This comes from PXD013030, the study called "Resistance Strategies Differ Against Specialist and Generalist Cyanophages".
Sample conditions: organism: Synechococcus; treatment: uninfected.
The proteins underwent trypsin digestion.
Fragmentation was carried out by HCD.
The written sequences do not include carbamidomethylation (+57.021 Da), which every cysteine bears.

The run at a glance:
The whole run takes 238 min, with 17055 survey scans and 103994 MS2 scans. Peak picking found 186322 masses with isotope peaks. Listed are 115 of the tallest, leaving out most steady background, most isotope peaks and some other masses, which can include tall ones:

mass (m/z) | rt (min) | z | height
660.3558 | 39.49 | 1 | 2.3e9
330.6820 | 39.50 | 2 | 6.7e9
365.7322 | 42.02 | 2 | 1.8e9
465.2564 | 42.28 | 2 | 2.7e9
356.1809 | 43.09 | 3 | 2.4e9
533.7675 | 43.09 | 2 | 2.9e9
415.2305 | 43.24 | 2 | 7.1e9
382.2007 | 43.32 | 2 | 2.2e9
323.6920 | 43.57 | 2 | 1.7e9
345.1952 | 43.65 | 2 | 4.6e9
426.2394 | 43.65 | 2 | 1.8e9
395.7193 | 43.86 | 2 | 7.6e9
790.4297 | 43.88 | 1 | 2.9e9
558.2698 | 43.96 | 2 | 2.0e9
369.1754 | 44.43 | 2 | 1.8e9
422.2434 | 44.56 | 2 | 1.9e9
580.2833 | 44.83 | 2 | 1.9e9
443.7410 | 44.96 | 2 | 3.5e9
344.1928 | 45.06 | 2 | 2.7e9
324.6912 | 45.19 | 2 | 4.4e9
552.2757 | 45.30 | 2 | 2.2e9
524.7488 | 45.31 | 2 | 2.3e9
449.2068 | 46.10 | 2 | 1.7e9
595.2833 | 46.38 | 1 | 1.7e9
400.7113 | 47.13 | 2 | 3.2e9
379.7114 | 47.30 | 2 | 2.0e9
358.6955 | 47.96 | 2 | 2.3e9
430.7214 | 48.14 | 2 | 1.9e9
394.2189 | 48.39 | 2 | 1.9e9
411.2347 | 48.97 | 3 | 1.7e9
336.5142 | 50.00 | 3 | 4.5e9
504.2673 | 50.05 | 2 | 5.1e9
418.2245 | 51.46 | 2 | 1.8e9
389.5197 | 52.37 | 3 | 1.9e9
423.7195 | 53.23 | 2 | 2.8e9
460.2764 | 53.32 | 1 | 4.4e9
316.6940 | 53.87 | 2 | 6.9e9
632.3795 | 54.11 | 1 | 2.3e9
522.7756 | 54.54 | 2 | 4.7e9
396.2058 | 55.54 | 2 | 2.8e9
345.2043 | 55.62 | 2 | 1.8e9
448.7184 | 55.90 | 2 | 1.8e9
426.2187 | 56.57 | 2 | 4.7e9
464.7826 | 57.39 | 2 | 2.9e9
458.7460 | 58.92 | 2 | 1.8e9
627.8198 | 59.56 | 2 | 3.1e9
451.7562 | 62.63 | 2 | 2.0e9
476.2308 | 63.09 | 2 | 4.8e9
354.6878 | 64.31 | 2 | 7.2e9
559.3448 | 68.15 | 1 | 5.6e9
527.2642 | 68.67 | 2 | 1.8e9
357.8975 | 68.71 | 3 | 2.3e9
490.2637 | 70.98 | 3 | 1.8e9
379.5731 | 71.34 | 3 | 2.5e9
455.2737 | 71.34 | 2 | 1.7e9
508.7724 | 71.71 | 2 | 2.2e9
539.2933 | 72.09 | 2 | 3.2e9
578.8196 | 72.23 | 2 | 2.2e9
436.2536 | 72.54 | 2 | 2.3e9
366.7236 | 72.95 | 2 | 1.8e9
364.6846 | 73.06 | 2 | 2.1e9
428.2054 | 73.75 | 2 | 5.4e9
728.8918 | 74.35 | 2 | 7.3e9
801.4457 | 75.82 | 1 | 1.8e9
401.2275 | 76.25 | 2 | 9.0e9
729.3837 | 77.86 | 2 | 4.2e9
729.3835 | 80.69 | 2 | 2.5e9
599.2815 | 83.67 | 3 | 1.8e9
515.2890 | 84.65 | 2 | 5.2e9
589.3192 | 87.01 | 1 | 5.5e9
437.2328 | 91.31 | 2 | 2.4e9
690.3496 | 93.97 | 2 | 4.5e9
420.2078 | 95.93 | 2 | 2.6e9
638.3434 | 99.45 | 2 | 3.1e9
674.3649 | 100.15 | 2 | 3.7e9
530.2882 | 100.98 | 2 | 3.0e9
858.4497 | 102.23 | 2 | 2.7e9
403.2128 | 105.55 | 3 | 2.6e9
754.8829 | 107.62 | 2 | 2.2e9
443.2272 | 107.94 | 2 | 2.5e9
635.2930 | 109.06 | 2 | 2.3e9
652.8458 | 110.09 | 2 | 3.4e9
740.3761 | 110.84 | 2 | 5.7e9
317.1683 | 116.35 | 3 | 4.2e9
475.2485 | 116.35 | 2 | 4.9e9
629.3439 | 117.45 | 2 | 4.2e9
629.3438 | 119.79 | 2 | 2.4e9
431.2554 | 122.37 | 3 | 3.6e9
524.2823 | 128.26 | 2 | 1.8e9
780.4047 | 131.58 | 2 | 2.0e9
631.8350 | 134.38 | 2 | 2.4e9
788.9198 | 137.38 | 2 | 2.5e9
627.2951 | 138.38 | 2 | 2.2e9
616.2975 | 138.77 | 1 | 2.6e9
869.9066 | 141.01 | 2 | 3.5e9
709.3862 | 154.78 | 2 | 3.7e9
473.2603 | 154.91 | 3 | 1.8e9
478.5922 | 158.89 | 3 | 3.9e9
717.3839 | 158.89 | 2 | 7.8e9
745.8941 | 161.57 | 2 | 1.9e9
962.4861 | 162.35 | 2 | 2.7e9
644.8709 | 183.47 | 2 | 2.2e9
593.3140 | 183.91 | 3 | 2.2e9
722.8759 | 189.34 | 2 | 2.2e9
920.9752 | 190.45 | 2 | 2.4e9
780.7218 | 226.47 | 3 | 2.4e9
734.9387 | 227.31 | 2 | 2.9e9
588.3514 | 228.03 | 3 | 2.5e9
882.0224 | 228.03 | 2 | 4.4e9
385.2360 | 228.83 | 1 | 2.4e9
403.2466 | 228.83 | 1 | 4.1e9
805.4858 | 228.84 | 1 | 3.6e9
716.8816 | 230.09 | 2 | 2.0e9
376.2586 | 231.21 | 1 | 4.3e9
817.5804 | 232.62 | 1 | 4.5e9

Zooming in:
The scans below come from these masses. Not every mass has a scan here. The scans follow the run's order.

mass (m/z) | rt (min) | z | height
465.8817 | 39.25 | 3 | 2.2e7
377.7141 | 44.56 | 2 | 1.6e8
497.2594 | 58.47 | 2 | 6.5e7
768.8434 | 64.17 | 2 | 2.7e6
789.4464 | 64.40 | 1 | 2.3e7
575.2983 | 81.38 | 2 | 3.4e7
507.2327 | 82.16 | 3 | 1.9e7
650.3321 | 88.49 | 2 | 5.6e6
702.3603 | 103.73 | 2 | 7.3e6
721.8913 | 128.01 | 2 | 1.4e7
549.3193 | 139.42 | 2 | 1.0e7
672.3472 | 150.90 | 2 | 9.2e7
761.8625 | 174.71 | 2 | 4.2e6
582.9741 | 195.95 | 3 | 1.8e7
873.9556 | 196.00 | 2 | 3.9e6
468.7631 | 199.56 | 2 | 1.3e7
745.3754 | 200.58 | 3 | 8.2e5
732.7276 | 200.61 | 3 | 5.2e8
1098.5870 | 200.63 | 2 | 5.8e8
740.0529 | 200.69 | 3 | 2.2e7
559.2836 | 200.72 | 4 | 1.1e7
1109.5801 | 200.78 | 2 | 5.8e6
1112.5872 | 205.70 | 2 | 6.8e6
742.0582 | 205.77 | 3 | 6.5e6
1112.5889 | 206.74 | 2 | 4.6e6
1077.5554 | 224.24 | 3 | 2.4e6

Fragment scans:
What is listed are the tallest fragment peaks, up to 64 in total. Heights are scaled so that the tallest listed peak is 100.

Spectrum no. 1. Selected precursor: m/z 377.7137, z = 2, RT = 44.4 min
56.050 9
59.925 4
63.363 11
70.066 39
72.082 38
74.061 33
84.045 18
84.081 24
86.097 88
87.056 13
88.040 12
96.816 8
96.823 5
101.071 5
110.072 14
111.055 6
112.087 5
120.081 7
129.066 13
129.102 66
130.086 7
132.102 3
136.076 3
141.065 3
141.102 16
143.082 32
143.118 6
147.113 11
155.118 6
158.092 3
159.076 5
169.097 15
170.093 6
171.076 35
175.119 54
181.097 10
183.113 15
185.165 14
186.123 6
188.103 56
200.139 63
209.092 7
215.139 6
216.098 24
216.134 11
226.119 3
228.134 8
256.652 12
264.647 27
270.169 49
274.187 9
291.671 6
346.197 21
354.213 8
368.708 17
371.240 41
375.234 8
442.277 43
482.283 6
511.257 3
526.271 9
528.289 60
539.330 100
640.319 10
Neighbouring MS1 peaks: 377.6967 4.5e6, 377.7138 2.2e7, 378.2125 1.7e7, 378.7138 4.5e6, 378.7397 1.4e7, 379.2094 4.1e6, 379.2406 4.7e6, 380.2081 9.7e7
Peak labels:
70.07: imm. P
72.08: imm. V
74.06: imm. T
87.06: a(1)
112.09: imm. R-NH3
158.09: y(1)-NH3
175.12: y(1)
188.10: a(2)
216.10: b(2)
270.17: y(5)^2
274.19: y(2)
354.21: y(3)-NH3
368.71: prec-H2O^2
371.24: y(3)
442.28: y(4)
539.33: y(5)
Candidate: NTPAPVR (confidence 0.98)

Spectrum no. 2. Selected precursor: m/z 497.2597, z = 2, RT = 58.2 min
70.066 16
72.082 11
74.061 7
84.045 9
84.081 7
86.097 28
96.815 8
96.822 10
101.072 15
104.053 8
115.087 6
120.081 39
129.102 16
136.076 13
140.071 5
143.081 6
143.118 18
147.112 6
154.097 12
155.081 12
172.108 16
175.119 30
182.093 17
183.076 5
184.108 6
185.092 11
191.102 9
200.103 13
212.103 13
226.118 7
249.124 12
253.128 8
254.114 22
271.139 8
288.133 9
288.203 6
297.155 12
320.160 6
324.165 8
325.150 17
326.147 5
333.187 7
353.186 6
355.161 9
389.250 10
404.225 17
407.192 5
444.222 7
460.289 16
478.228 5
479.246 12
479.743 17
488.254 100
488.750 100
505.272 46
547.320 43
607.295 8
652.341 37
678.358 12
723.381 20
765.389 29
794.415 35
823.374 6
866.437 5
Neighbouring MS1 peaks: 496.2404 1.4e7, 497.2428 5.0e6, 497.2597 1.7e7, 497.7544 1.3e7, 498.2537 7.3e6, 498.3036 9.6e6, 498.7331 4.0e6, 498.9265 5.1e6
Peak labels:
74.06: imm. T
84.05: imm. Q-NH3
101.07: a(1)
115.09: int. AA-CO
120.08: imm. F
143.08: int. AA
172.11: a(2)
175.12: y(1)
182.09: b(2)-H2O
183.08: b(2)-NH3
200.10: b(2)
249.12: int. FT
253.13: b(3)-H2O
254.11: b(3)-NH3
271.14: b(3)
320.16: int. AFT
324.17: b(4)-H2O
325.15: b(4)-NH3
333.19: y(3)
353.19: y(7)-H2O^2
404.23: y(4)
407.19: int. FTAS
488.25: prec-H2O^2
488.75: prec-NH3^2
505.27: y(5)
652.34: y(6)
723.38: y(7)
794.42: y(8)
Candidate: QAAAFTASAR (confidence 0.99)

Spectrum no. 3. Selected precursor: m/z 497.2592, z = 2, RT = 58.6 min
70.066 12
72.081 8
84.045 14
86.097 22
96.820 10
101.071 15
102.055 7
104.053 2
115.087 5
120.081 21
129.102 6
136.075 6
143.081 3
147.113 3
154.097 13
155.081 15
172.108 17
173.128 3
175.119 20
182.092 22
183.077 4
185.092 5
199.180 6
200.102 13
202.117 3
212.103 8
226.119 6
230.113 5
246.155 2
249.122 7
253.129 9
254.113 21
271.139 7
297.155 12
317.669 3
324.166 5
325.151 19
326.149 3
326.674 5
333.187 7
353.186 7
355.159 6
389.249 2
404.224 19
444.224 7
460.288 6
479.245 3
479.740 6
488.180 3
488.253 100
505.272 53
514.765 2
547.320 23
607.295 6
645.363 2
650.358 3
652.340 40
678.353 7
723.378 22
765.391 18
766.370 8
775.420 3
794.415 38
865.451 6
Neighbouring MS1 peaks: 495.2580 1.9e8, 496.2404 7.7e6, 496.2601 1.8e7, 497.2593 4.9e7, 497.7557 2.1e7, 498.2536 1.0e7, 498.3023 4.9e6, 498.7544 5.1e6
The same precursor as scan 2 and at about the same time. Shared peaks include that scan's b(3), y(1), y(3), y(4), y(5), y(6), y(7) and y(8).
Peak labels:
84.05: imm. Q-NH3
101.07: a(1)
115.09: int. AA-CO
120.08: imm. F
143.08: int. AA
172.11: a(2)
175.12: y(1)
182.09: b(2)-H2O
183.08: b(2)-NH3
200.10: b(2)
212.10: int. ASA-H2O
230.11: int. ASA
246.16: y(2)
249.12: int. FT
253.13: b(3)-H2O
254.11: b(3)-NH3
271.14: b(3)
317.67: y(6)-H2O^2
324.17: b(4)-H2O
325.15: b(4)-NH3
326.67: y(6)^2
333.19: y(3)
353.19: y(7)-H2O^2
404.22: y(4)
488.25: prec-H2O^2
505.27: y(5)
652.34: y(6)
723.38: y(7)
794.42: y(8)
865.45: y(9)
Candidate: QAAAFTASAR (confidence 0.99)

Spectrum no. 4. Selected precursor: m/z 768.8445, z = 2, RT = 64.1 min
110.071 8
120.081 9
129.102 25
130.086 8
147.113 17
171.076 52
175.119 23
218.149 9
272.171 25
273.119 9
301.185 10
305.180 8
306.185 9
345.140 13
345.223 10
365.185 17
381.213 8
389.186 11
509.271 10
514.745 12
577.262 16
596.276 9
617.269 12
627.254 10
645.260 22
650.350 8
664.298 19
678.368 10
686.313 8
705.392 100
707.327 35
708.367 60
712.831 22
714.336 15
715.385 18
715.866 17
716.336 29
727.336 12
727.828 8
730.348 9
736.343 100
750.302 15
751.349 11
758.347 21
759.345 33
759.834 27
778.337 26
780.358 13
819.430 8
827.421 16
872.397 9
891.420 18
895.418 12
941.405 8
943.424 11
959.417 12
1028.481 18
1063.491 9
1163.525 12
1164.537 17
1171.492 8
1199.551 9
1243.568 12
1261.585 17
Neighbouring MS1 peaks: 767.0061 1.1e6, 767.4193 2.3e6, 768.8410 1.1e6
Peak labels:
110.07: imm. H
129.10: y(1)-H2O
130.09: y(1)-NH3
147.11: y(1)
218.15: y(2)
301.19: y(3)-CH4SO
345.14: b(4)
365.19: y(3)
514.75: y(9)^2
577.26: y(5)
596.28: y(10)^2
617.27: a(6)
627.25: b(6)-H2O
645.26: b(6)
664.30: y(6)
714.34: y(7)-CH4SO
730.35: a(7)
736.34: prec-CH4SO^2
758.35: b(7)
759.35: prec-H2O^2
759.83: prec-NH3^2
778.34: y(7)
827.42: y(8)-CH4SO
872.40: b(8)
891.42: y(8)
941.41: b(9)-H2O
959.42: b(9)
1028.48: y(9)
1171.49: b(11)
Candidate: TGGEYHLNSPDM[Oxidation]AK isolated at M+1 (confidence 0.99)

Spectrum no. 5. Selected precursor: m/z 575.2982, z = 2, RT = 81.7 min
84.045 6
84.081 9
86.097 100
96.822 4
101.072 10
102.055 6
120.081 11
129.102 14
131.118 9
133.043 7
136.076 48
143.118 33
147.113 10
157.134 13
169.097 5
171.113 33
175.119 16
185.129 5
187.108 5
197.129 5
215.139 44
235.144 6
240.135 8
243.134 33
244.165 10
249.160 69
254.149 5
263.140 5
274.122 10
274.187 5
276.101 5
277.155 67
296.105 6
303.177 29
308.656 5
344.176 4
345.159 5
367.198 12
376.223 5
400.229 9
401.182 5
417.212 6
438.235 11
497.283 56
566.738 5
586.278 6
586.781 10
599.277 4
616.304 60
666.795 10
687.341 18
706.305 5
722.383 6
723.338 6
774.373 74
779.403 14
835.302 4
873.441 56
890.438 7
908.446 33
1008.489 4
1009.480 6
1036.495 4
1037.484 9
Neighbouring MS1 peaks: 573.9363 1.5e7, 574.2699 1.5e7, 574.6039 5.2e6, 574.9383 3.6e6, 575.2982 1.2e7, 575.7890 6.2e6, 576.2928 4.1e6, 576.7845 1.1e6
Peak labels:
84.05: imm. Q-NH3
86.10: imm. L/I
101.07: imm. Q
136.08: imm. Y
169.10: int. AP
175.12: y(1)
187.11: int. VS
235.14: int. YV-CO
249.16: a(2)
263.14: int. YV
277.16: b(2)
303.18: y(2)
308.66: y(5)^2
344.18: y(6)^2
376.22: b(3)
401.18: y(3)-NH3
599.28: y(5)-NH3
616.30: y(5)
687.34: y(6)
774.37: y(7)
873.44: y(8)
1036.50: y(9)
Candidate: LYVSAPTDQR (confidence 0.99)

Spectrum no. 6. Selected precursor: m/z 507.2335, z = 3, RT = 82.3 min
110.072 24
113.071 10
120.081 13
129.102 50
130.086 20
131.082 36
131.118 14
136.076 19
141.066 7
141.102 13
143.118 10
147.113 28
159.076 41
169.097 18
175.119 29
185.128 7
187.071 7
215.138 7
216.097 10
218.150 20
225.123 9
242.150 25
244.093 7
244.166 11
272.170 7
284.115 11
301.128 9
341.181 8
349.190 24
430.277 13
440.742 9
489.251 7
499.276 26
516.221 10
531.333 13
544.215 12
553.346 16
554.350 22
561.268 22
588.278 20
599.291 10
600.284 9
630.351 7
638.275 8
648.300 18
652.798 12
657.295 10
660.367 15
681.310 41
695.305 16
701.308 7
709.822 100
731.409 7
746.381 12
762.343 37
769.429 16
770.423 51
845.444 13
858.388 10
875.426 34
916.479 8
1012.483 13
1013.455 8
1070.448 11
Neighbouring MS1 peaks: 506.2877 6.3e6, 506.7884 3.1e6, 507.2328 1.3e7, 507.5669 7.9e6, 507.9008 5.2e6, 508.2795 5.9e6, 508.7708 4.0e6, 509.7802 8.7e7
Peak labels:
110.07: imm. H
129.10: y(1)-H2O
130.09: y(1)-NH3
131.08: a(2)
136.08: imm. Y
141.07: b(2)-H2O
147.11: y(1)
159.08: b(2)
187.07: int. GE
216.10: b(3)
218.15: y(2)
244.09: int. GGE
301.13: int. YH
349.19: y(3)
561.27: y(5)
588.28: y(10)^2
648.30: y(6)
652.80: y(11)^2
681.31: y(12)^2
701.31: y(13)-NH3^2
709.82: y(13)^2
762.34: y(7)
875.43: y(8)
1012.48: y(9)
Candidate: TGGEYHLNSPDMAK (confidence 0.99)

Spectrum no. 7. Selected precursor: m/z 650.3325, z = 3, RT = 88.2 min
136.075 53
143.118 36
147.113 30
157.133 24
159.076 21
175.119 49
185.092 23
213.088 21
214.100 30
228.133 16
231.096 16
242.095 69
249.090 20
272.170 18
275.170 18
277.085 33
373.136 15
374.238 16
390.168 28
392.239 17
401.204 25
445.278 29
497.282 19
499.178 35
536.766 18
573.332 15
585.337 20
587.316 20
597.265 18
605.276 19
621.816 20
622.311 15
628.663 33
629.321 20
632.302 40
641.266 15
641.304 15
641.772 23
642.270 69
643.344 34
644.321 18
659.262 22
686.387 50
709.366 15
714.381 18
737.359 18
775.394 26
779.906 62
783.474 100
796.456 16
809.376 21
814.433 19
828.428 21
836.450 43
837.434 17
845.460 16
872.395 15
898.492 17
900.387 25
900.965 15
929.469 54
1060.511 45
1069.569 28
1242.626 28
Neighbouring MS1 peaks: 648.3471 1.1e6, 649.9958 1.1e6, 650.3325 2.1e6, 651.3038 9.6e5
Peak labels:
147.11: y(1)
213.09: b(2)-CH4SO
249.09: a(2)
277.09: b(2)
390.17: b(3)
621.82: y(10)^2
628.66: prec-CH4SO^3
643.34: y(5)-NH3
644.32: prec-NH3^3
775.39: y(6)
779.91: y(13)^2
836.45: y(14)^2
900.97: y(15)^2
1060.51: b(9)
1242.63: y(10)
Candidate: M[Oxidation]EITSKPEQIDEIDRK isolated at M+1 (confidence 0.60); or something else (confidence 0.40)

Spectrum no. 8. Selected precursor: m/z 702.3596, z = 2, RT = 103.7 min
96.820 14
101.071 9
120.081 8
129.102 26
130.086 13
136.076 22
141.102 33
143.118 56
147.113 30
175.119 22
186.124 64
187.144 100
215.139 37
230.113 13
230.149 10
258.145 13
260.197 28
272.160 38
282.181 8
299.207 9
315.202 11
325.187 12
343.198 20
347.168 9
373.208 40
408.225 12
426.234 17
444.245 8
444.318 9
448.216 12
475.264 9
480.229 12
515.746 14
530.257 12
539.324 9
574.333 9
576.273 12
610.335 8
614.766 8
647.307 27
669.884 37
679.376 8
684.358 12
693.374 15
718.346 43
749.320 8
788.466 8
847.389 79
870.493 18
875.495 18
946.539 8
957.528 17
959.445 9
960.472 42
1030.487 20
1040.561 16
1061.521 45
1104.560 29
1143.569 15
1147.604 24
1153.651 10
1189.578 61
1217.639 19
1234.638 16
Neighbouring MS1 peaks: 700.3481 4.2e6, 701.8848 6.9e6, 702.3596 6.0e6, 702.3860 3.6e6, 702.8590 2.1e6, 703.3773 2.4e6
Peak labels:
101.07: imm. Q
175.12: y(1)
187.14: a(2)
215.14: b(2)
230.11: int. QT
272.16: b(3)
315.20: a(4)
325.19: b(4)-H2O
343.20: b(4)
347.17: y(3)
426.23: b(5)-H2O
444.25: b(5)
448.22: y(4)
539.32: b(6)-H2O
576.27: y(5)
647.31: y(6)
718.35: y(7)
847.39: y(8)
960.47: y(9)
1061.52: y(10)
1189.58: y(12)
Candidate: TLGATIEAAQTGDR (confidence 0.99)

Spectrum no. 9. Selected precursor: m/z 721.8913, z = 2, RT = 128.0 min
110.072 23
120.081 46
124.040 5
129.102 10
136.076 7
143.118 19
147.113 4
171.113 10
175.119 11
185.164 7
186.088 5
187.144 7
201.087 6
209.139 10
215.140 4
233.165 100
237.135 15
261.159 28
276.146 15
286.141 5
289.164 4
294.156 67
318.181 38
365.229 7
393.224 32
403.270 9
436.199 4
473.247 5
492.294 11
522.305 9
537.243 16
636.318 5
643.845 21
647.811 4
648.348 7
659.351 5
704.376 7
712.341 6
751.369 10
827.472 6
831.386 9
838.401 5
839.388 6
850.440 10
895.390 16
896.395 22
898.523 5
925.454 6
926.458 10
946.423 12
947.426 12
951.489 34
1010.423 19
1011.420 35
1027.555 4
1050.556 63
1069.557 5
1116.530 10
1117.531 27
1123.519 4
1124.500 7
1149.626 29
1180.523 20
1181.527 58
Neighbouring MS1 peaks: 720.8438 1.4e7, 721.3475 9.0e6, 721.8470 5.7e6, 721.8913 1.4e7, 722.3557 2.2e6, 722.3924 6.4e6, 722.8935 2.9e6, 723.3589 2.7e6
Peak labels:
110.07: imm. H
129.10: a(2)
136.08: imm. Y
175.12: y(1)
276.15: b(3)-H2O
294.16: b(3)
365.23: a(4)
393.22: b(4)
492.29: b(5)
522.31: y(4)
643.85: y(11)^2
751.37: y(6)
850.44: y(7)
951.49: y(8)
1050.56: y(9)
1149.63: y(10)
Candidate: GVHVVTVNDYLAR (confidence 0.99)
Apparently also in the isolation window: FIGLDGDSVTM[Oxidation]NR (2+, m/z 720.84): b(2) 261.16, y(2) 289.16, b(3) 318.18, y(3) 436.20, y(4) 537.24, y(8) 895.39, y(9) 1010.42, y(11) 1180.52

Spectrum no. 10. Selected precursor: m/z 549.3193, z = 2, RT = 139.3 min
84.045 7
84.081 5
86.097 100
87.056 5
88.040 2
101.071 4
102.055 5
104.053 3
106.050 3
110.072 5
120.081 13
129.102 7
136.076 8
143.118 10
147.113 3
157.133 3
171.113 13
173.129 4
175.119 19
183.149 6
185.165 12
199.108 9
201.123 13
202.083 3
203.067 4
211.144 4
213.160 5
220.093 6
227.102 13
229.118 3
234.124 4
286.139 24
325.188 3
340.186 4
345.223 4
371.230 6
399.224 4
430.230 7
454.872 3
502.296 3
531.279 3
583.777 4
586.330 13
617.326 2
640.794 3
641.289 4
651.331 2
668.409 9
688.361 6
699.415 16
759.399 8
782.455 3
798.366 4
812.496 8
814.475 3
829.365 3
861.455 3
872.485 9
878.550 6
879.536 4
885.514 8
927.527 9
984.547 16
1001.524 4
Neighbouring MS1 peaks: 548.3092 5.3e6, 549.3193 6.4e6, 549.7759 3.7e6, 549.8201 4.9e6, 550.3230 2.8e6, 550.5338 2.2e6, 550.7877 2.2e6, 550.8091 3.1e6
Peak labels:
86.10: imm. L/I
87.06: imm. N
88.04: y(1)-H2O
106.05: y(1)
143.12: a(2)
171.11: b(2)
183.15: int. PL-CO
201.12: int. DL-CO
202.08: y(2)-H2O
203.07: y(2)-NH3
211.14: int. PL
220.09: y(2)
229.12: int. DL
286.14: b(3)
325.19: int. PLN
371.23: a(4)
399.22: b(4)
430.23: y(4)
586.33: y(5)
668.41: b(6)
699.42: y(6)
812.50: y(7)
878.55: b(8)
927.53: y(8)
984.55: y(9)
Candidate: LGDLLRPLNS (confidence 0.99)

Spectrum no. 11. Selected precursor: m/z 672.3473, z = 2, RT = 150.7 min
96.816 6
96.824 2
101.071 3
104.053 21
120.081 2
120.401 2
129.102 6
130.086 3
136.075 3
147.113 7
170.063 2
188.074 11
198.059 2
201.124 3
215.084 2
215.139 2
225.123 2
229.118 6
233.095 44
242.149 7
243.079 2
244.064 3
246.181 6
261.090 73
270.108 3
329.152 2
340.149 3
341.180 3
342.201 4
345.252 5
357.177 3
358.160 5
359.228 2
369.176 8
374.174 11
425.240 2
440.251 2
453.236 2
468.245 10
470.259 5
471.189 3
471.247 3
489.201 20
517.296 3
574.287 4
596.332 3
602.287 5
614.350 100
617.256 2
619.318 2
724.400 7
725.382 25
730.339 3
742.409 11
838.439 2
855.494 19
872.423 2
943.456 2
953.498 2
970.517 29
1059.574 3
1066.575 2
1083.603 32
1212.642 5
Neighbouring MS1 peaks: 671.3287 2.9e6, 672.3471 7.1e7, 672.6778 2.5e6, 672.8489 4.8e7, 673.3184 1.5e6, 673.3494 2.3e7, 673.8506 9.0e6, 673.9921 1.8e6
Peak labels:
101.07: imm. Q
104.05: imm. M
129.10: y(1)-H2O
130.09: y(1)-NH3
147.11: y(1)
201.12: int. LD-CO
229.12: int. LD
233.10: a(2)
242.15: int. LQ
243.08: b(2)-H2O
246.18: y(2)
261.09: b(2)
270.11: int. PGD
340.15: int. ELD-H2O
342.20: int. LDL
345.25: y(3)
357.18: int. DLQ
358.16: int. ELD
369.18: int. PGDV
374.17: b(3)
468.25: int. PGDVV
470.26: int. LDLQ
471.19: b(4)-H2O
471.25: int. ELDL
489.20: b(4)
517.30: y(5)
574.29: a(5)
602.29: b(5)
614.35: y(6)
724.40: y(7)-H2O
725.38: y(7)-NH3
730.34: b(6)
742.41: y(7)
855.49: y(8)
953.50: y(9)-NH3
970.52: y(9)
1066.58: y(10)-NH3
1083.60: y(10)
1212.64: y(11)
Candidate: MELDLQPGDVVK (confidence 0.99)

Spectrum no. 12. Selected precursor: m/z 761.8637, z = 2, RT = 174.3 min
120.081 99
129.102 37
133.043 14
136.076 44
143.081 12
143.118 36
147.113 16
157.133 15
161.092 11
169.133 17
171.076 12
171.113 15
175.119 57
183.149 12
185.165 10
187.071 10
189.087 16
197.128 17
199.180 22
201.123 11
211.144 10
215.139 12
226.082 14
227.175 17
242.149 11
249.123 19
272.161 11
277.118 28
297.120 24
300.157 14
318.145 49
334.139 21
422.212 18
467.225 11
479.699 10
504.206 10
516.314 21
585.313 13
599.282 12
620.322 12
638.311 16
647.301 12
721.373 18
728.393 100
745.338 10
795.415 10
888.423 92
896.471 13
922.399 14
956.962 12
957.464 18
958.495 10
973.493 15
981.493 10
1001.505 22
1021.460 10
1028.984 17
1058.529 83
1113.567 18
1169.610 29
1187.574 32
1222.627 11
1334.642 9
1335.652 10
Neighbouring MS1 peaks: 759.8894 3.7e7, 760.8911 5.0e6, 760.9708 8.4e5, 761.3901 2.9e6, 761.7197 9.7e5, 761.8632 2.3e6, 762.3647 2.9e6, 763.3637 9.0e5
Peak labels:
120.08: imm. F
133.04: imm. C(cam)
143.12: int. GL-CO
161.09: a(2)
171.08: b(2)-H2O
171.11: int. GL
175.12: y(1)
187.07: int. EG
189.09: b(2)
199.18: int. LL-CO
227.18: int. LL
249.12: int. TF
277.12: int. FE
300.16: int. EGL
318.15: b(3)-H2O
334.14: int. FEG
504.21: b(5)-H2O
516.31: y(4)
728.39: y(6)
888.42: y(7)
1001.51: y(8)
1058.53: y(9)
1187.57: y(10)
1334.64: y(11)
1335.65: y(11) iso1
Candidate: STFEGLCPDLLDR (confidence 0.99)

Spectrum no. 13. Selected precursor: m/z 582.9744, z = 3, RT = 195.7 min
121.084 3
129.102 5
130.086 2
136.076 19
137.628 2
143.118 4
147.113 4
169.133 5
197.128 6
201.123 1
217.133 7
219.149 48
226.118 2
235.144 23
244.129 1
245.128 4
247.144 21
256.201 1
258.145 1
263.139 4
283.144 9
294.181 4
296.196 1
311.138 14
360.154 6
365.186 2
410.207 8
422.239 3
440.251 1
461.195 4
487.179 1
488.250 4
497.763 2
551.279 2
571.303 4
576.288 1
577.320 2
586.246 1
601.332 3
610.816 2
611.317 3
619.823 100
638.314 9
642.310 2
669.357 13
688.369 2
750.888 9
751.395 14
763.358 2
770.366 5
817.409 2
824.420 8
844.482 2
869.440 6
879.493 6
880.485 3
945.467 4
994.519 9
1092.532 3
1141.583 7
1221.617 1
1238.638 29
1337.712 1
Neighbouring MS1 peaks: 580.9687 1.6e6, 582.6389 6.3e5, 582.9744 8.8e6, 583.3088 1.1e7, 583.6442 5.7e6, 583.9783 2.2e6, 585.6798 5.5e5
Peak labels:
129.10: y(1)-H2O
130.09: y(1)-NH3
136.08: imm. Y
147.11: y(1)
169.13: int. VP-CO
197.13: int. VP
201.12: int. LS
217.13: int. PF-CO
219.15: a(2)
235.14: int. YV-CO
244.13: int. DK
245.13: int. PF
247.14: b(2)
263.14: int. YV
283.14: int. FY-CO
294.18: y(2)
311.14: int. FY
360.15: int. PFD
410.21: b(3)
422.24: y(3)
440.25: y(7)^2
488.25: int. PFDK
497.76: y(8)^2
551.28: y(4)
601.33: int. PFDKL
610.82: y(10)-H2O^2
611.32: y(10)-H2O^2 iso1
619.82: y(10)^2
638.31: y(5)
669.36: y(11)^2
688.37: int. PFDKLS
750.89: y(12)^2
751.40: y(6)
824.42: y(13)^2
879.49: y(7)
994.52: y(8)
1141.58: y(9)
1221.62: y(10)-NH3
1238.64: y(10)
1337.71: y(11)
Candidate: VFYVPFDKLSEQFK (confidence 0.99)

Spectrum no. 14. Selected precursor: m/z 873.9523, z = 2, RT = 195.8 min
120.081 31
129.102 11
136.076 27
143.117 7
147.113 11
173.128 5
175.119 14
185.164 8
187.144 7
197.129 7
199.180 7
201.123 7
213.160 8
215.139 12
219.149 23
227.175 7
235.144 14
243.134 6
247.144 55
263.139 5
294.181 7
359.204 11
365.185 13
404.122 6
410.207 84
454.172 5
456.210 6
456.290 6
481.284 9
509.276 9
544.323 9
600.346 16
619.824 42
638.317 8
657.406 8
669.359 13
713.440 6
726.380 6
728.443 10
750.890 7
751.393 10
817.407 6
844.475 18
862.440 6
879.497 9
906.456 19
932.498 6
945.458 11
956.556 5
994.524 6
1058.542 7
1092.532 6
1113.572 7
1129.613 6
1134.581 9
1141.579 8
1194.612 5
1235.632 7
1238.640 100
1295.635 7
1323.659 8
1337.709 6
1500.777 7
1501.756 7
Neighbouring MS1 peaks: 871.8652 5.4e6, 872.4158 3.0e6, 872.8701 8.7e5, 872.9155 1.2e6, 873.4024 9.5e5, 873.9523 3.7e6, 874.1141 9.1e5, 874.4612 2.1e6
Same neutral mass as scan 13, in a different charge state and at about the same time. The peaks in common include that scan's y(7), y(8), y(9), y(10), y(10)^2, y(11), y(11)^2 and y(12)^2.
Peak labels:
120.08: imm. F
129.10: y(1)-H2O
136.08: imm. Y
147.11: y(1)
173.13: int. LS-CO
197.13: int. VP
201.12: int. LS
219.15: a(2)
235.14: int. YV-CO
247.14: b(2)
263.14: int. YV
294.18: y(2)
410.21: b(3)
481.28: a(4)
509.28: b(4)
619.82: y(10)^2
638.32: y(5)
669.36: y(11)^2
750.89: y(12)^2
751.39: y(6)
879.50: y(7)
994.52: y(8)
1141.58: y(9)
1238.64: y(10)
1337.71: y(11)
1500.78: y(12)
Candidate: VFYVPFDKLSEQFK (confidence 0.90)

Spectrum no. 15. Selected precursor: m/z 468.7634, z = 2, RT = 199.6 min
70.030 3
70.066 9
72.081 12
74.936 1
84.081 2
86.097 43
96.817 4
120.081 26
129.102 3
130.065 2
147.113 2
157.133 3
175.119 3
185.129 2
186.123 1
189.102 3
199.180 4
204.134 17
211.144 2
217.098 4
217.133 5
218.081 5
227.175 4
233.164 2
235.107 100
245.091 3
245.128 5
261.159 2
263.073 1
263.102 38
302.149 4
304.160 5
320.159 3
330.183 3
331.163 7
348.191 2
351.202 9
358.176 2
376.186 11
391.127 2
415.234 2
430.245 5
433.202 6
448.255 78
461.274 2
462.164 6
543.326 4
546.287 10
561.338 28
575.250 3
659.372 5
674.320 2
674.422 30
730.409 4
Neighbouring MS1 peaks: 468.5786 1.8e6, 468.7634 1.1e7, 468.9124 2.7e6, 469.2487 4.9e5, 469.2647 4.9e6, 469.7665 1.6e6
Peak labels:
70.07: imm. P
84.08: imm. K-NH3
86.10: imm. L/I
120.08: imm. F
129.10: y(1)-H2O
147.11: y(1)
186.12: y(2)-H2O
199.18: int. LL-CO
204.13: y(2)
211.14: int. LP
217.13: int. PF-CO
227.18: int. LL
233.16: int. FL-CO
235.11: a(2)
245.09: b(2)-H2O
245.13: int. PF
261.16: int. FL
263.10: b(2)
302.15: int. PFG
348.19: a(3)
351.20: y(3)
358.18: b(3)-H2O
376.19: b(3)
415.23: int. LPFG
430.25: y(4)-H2O
448.26: y(4)
561.34: y(5)
674.42: y(6)
Candidate: N[Deamidated]FLLPFGK (confidence 0.98)

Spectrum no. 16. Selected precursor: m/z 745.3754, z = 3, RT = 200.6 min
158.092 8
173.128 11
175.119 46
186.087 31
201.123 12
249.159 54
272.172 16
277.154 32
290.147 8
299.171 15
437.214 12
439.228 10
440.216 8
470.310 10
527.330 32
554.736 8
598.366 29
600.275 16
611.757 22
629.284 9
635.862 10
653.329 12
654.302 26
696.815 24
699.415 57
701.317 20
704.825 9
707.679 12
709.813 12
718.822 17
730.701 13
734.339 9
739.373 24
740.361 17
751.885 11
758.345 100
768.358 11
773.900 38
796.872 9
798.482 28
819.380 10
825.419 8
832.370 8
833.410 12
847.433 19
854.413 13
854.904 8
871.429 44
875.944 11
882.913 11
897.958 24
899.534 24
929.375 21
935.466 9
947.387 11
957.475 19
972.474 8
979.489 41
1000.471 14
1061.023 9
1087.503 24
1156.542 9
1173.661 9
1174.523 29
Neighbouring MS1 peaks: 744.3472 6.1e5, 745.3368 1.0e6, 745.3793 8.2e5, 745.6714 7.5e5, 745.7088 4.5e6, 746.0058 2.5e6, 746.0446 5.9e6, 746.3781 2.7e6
Peak labels:
158.09: y(1)-NH3
175.12: y(1)
249.16: a(2)
277.15: b(2)
440.22: b(3)
470.31: y(4)
527.33: y(5)
598.37: y(6)
653.33: y(18)^3
699.42: y(7)
707.68: y(19)^3
739.37: prec-H2O^3
773.90: y(15)^2
798.48: y(8)
847.43: y(16)^2
897.96: y(17)^2
899.53: y(9)
979.49: y(18)^2
1061.02: y(19)^2
Candidate: LYYTFPVGENLTVTAGPVVR with a calcium ion in place of two protons (+37.947 Da); the site is not settled (confidence 0.90)

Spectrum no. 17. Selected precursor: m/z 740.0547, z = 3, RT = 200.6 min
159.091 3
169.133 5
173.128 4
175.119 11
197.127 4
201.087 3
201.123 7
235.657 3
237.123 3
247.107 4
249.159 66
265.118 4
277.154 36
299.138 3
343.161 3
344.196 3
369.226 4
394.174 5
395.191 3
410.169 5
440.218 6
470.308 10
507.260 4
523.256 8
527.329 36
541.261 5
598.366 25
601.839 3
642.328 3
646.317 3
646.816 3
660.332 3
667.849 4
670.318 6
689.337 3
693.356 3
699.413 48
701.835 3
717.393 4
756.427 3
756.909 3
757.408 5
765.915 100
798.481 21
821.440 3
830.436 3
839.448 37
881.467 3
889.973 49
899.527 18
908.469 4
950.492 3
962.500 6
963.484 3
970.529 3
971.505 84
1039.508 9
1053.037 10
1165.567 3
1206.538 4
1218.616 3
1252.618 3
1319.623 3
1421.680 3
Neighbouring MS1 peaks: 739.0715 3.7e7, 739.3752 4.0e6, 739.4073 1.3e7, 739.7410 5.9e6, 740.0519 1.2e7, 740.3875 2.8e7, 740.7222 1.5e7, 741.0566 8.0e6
Relative to scan 16, this peptide measures about 15.96 Da lighter. Recurring here: scan 16's b(3), y(1), y(4), y(5), y(6), y(7), y(8) and y(9). Shifted by that mass, divided by the ion's charge: scan 16's y(15)^2 to 765.92, y(16)^2 to 839.45, y(17)^2 to 889.97, y(18)^2 to 971.51, y(19)^2 to 1053.04.
Peak labels:
169.13: int. PV-CO
173.13: int. TV-CO
175.12: y(1)
197.13: int. PV
201.12: int. TV
235.66: y(4)^2
237.12: int. YT-CO
247.11: int. YT-H2O
249.16: a(2)
265.12: int. YT
277.15: b(2)
344.20: int. FPV
440.22: b(3)
470.31: y(4)
523.26: b(4)-H2O
527.33: y(5)
541.26: b(4)
598.37: y(6)
667.85: y(13)^2
670.32: b(5)-H2O
699.41: y(7)
717.39: y(14)^2
756.91: y(15)-H2O^2
757.41: y(15)-NH3^2
765.92: y(15)^2
798.48: y(8)
830.44: y(16)-H2O^2
839.45: y(16)^2
881.47: y(17)-NH3^2
889.97: y(17)^2
899.53: y(9)
962.50: y(18)-H2O^2
971.51: y(18)^2
1053.04: y(19)^2
1206.54: b(10)
1319.62: b(11)
Candidate: LYYTFPVGENLTVTAGPVVR, carrying a sodium ion in place of a proton (+21.982 Da) at an undetermined site (confidence 0.90)

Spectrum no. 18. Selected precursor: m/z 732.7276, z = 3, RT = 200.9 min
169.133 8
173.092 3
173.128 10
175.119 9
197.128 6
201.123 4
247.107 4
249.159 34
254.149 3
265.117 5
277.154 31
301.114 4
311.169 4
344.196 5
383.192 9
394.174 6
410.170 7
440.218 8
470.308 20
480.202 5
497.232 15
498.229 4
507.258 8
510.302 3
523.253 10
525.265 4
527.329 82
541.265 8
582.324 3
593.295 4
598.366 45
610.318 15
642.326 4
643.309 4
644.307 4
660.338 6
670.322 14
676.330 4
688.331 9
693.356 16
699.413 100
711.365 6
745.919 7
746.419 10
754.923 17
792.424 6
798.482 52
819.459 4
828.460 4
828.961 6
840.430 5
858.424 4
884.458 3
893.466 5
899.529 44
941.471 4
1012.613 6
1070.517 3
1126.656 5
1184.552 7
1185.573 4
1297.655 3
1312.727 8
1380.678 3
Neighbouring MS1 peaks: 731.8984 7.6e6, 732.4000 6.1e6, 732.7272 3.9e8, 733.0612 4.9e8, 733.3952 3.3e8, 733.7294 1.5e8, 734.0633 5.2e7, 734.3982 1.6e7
Relative to scan 17, the neutral mass is about 21.98 Da lighter. Shared peaks include scan 17's b(4), y(1), y(4), y(5), y(6), y(7), y(8) and y(9). Moved by the same mass, divided by the ion's charge: scan 17's b(10) to 1184.55, b(11) to 1297.66, y(15)^2 to 754.92, y(16)^2 to 828.46.
Peak labels:
169.13: int. PV-CO
173.09: int. TA
173.13: int. TV-CO
175.12: y(1)
197.13: int. PV
201.12: int. TV
247.11: int. YT-H2O
249.16: a(2)
254.15: int. PVG
265.12: int. YT
277.15: b(2)
301.11: int. GEN
344.20: int. FPV
383.19: int. PVGE
440.22: b(3)
470.31: y(4)
497.23: int. PVGEN
510.30: y(5)-NH3
523.25: b(4)-H2O
527.33: y(5)
541.27: b(4)
598.37: y(6)
610.32: int. PVGENL
660.34: a(5)
670.32: b(5)-H2O
688.33: b(5)
699.41: y(7)
745.92: y(15)-H2O^2
746.42: y(15)-H2O^2 iso1
754.92: y(15)^2
798.48: y(8)
819.46: y(16)-H2O^2
828.46: y(16)^2
828.96: y(16)^2 iso1
884.46: b(7)
899.53: y(9)
941.47: b(8)
1012.61: y(10)
1070.52: b(9)
1126.66: y(11)
1184.55: b(10)
1297.66: b(11)
1312.73: y(13)
1380.68: b(12)-H2O
Candidate: LYYTFPVGENLTVTAGPVVR (confidence 0.99)

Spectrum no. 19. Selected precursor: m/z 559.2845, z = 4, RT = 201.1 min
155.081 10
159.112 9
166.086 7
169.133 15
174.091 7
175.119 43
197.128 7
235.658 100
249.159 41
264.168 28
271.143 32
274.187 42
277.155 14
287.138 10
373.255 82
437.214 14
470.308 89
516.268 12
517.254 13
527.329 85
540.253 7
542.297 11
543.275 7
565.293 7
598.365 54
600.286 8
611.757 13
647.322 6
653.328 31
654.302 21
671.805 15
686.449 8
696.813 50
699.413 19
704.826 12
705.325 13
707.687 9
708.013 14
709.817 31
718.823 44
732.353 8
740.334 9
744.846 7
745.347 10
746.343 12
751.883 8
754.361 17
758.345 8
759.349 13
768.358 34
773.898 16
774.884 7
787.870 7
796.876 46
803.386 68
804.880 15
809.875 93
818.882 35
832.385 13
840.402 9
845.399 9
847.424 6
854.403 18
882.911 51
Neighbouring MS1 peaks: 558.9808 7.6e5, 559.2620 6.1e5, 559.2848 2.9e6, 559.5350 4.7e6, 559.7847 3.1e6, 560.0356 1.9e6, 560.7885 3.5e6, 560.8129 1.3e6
Same neutral mass as scan 16, in a different charge state. Shared peaks include scan 16's b(2), y(1), y(4), y(5), y(6), y(7), y(15)^2 and y(16)^2.
Peak labels:
155.08: int. GP
169.13: int. PV-CO
175.12: y(1)
197.13: int. PV
235.66: y(4)^2
249.16: a(2)
264.17: y(5)^2
274.19: y(2)
277.16: b(2)
373.26: y(3)
470.31: y(4)
527.33: y(5)
598.37: y(6)
647.32: y(12)^2
699.41: y(7)
773.90: y(15)^2
847.42: y(16)^2
Candidate: LYYTFPVGENLTVTAGPVVR, carrying a calcium ion in place of two protons (+37.947 Da) at an undetermined site (confidence 0.90)

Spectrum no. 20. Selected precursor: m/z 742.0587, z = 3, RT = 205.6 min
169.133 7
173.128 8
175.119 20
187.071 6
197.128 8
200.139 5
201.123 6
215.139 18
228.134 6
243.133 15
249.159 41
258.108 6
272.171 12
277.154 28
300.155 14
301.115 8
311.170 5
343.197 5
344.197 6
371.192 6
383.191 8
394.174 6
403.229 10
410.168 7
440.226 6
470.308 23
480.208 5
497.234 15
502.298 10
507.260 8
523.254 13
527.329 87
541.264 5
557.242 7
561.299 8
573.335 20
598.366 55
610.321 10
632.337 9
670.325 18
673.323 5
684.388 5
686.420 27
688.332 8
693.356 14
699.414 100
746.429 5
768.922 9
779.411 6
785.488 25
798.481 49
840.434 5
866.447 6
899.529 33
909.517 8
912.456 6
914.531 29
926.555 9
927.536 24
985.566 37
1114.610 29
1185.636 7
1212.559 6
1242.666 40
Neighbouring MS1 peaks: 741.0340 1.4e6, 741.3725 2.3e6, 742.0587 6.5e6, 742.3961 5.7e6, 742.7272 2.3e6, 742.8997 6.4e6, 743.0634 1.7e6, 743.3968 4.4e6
Peak labels: none
Candidate: not identified

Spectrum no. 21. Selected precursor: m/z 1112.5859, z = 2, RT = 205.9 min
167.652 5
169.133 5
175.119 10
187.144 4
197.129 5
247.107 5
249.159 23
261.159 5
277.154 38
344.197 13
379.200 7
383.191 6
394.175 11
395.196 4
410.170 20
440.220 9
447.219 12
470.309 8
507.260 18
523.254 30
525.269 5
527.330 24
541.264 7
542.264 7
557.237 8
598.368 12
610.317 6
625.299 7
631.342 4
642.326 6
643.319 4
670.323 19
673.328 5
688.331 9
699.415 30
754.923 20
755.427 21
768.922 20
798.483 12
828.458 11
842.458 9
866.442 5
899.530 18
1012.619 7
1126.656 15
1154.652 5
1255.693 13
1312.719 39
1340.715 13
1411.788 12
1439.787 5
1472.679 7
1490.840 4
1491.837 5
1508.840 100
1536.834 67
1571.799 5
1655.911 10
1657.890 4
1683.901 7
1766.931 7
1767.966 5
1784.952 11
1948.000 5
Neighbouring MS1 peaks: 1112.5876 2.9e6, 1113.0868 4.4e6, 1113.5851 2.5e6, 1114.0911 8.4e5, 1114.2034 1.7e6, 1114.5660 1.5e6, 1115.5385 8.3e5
Peak labels: none
Candidate: unidentified

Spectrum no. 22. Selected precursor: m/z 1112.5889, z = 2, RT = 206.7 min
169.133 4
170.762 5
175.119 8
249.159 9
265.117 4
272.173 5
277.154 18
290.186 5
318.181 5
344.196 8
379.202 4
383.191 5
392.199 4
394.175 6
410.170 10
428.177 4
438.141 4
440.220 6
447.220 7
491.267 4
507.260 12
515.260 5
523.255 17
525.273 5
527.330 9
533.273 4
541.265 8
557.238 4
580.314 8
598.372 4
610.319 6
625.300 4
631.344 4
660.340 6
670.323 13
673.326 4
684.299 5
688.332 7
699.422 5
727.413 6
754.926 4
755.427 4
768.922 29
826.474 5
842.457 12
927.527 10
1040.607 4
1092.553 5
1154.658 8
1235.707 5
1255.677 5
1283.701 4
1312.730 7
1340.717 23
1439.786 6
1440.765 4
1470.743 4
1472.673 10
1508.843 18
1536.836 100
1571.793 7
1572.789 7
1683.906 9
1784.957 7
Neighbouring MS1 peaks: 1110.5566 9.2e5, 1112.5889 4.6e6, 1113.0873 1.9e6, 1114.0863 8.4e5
Relative to scan 18, this peptide measures about 28.00 Da heavier. The peaks in common include scan 18's b(2), b(3), b(4), b(5), y(1), y(5) and y(6). Moved by the same mass: scan 18's y(7) to 727.41, y(8) to 826.47, y(9) to 927.53, y(10) to 1040.61, y(11) to 1154.66.
Peak labels:
175.12: y(1)
249.16: a(2)
265.12: int. YT
277.15: b(2)
344.20: int. FPV
383.19: int. PVGE
440.22: b(3)
523.26: b(4)-H2O
527.33: y(5)
541.27: b(4)
598.37: y(6)
610.32: int. PVGENL
660.34: a(5)
670.32: b(5)-H2O
688.33: b(5)
727.41: y(7)
768.92: y(15)^2
826.47: y(8)
842.46: y(16)^2
927.53: y(9)
1040.61: y(10)
1154.66: y(11)
1283.70: y(12)
1340.72: y(13)
1439.79: y(14)
1536.84: y(15)
1683.91: y(16)
1784.96: y(17)
Candidate: LYYTFPVGENLTVT[Formyl]AGPVVR (confidence 0.85); or something else (confidence 0.15)

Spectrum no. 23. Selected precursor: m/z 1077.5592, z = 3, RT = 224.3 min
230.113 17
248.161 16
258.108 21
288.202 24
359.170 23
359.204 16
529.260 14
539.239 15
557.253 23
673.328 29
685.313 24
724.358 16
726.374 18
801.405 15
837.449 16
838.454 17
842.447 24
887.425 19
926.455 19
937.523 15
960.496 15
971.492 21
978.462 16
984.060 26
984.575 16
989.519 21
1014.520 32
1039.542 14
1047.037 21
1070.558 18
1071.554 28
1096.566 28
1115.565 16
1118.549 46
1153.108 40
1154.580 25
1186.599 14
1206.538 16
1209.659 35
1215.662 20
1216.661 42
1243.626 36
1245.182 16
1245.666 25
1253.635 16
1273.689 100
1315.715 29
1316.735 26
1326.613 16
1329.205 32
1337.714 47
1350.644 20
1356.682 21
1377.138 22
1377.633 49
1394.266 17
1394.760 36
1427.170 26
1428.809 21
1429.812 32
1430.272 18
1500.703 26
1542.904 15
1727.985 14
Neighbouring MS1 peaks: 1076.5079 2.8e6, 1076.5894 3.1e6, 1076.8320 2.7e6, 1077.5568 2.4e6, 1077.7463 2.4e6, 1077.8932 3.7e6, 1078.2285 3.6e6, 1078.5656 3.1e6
Peak labels:
230.11: int. AAS
248.16: y(2)
258.11: int. GEA
529.26: a(6)
539.24: b(6)-H2O
557.25: b(6)
685.31: b(7)
926.46: b(10)
989.52: y(20)^2
1014.52: y(9)
1039.54: b(11)
1047.04: y(21)^2
1071.55: prec-H2O^3
1096.57: y(22)^2
1115.57: y(10)
1153.11: y(23)^2
1186.60: y(11)
1209.66: y(24)^2
1243.63: y(12)
1245.18: y(25)^2
1253.64: b(13)
1273.69: y(26)^2
1329.21: y(27)-NH3^2
1337.71: y(27)^2
1394.27: y(28)^2
1394.76: y(28)^2 iso1
Candidate: GEGEALQGAILVDAHLAASAIGATPTARPEDTK (confidence 0.90)

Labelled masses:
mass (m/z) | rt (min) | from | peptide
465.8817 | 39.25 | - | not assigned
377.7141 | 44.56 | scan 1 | NTPAPVR
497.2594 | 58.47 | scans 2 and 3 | QAAAFTASAR
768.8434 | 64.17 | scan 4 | TGGEYHLNSPDM[Oxidation]AK isolated at M+1
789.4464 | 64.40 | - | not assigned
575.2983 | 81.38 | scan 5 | LYVSAPTDQR
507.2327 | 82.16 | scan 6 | TGGEYHLNSPDMAK
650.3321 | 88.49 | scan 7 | M[Oxidation]EITSKPEQIDEIDRK isolated at M+1 (uncertain)
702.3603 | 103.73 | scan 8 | TLGATIEAAQTGDR
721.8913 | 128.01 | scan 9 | GVHVVTVNDYLAR
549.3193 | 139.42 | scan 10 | LGDLLRPLNS
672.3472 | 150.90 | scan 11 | MELDLQPGDVVK
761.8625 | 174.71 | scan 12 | STFEGLCPDLLDR
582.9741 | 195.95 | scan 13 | VFYVPFDKLSEQFK
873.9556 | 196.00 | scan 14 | VFYVPFDKLSEQFK
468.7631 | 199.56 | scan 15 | N[Deamidated]FLLPFGK
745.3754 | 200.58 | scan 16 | LYYTFPVGENLTVTAGPVVR with a calcium ion in place of two protons (+37.947 Da); the site is not settled
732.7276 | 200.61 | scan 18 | LYYTFPVGENLTVTAGPVVR
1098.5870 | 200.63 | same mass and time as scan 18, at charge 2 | LYYTFPVGENLTVTAGPVVR
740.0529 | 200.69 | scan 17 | LYYTFPVGENLTVTAGPVVR with a sodium ion in place of a proton (+21.982 Da); the site is not settled
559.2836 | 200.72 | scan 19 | LYYTFPVGENLTVTAGPVVR with a calcium ion in place of two protons (+37.947 Da) (unlocalised)
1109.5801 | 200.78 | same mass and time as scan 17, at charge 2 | LYYTFPVGENLTVTAGPVVR, carrying a sodium ion in place of a proton (+21.982 Da) at an undetermined site
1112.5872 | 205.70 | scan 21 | not assigned
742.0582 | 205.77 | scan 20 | not assigned
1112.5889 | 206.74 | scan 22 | LYYTFPVGENLTVT[Formyl]AGPVVR
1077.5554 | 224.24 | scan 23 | GEGEALQGAILVDAHLAASAIGATPTARPEDTK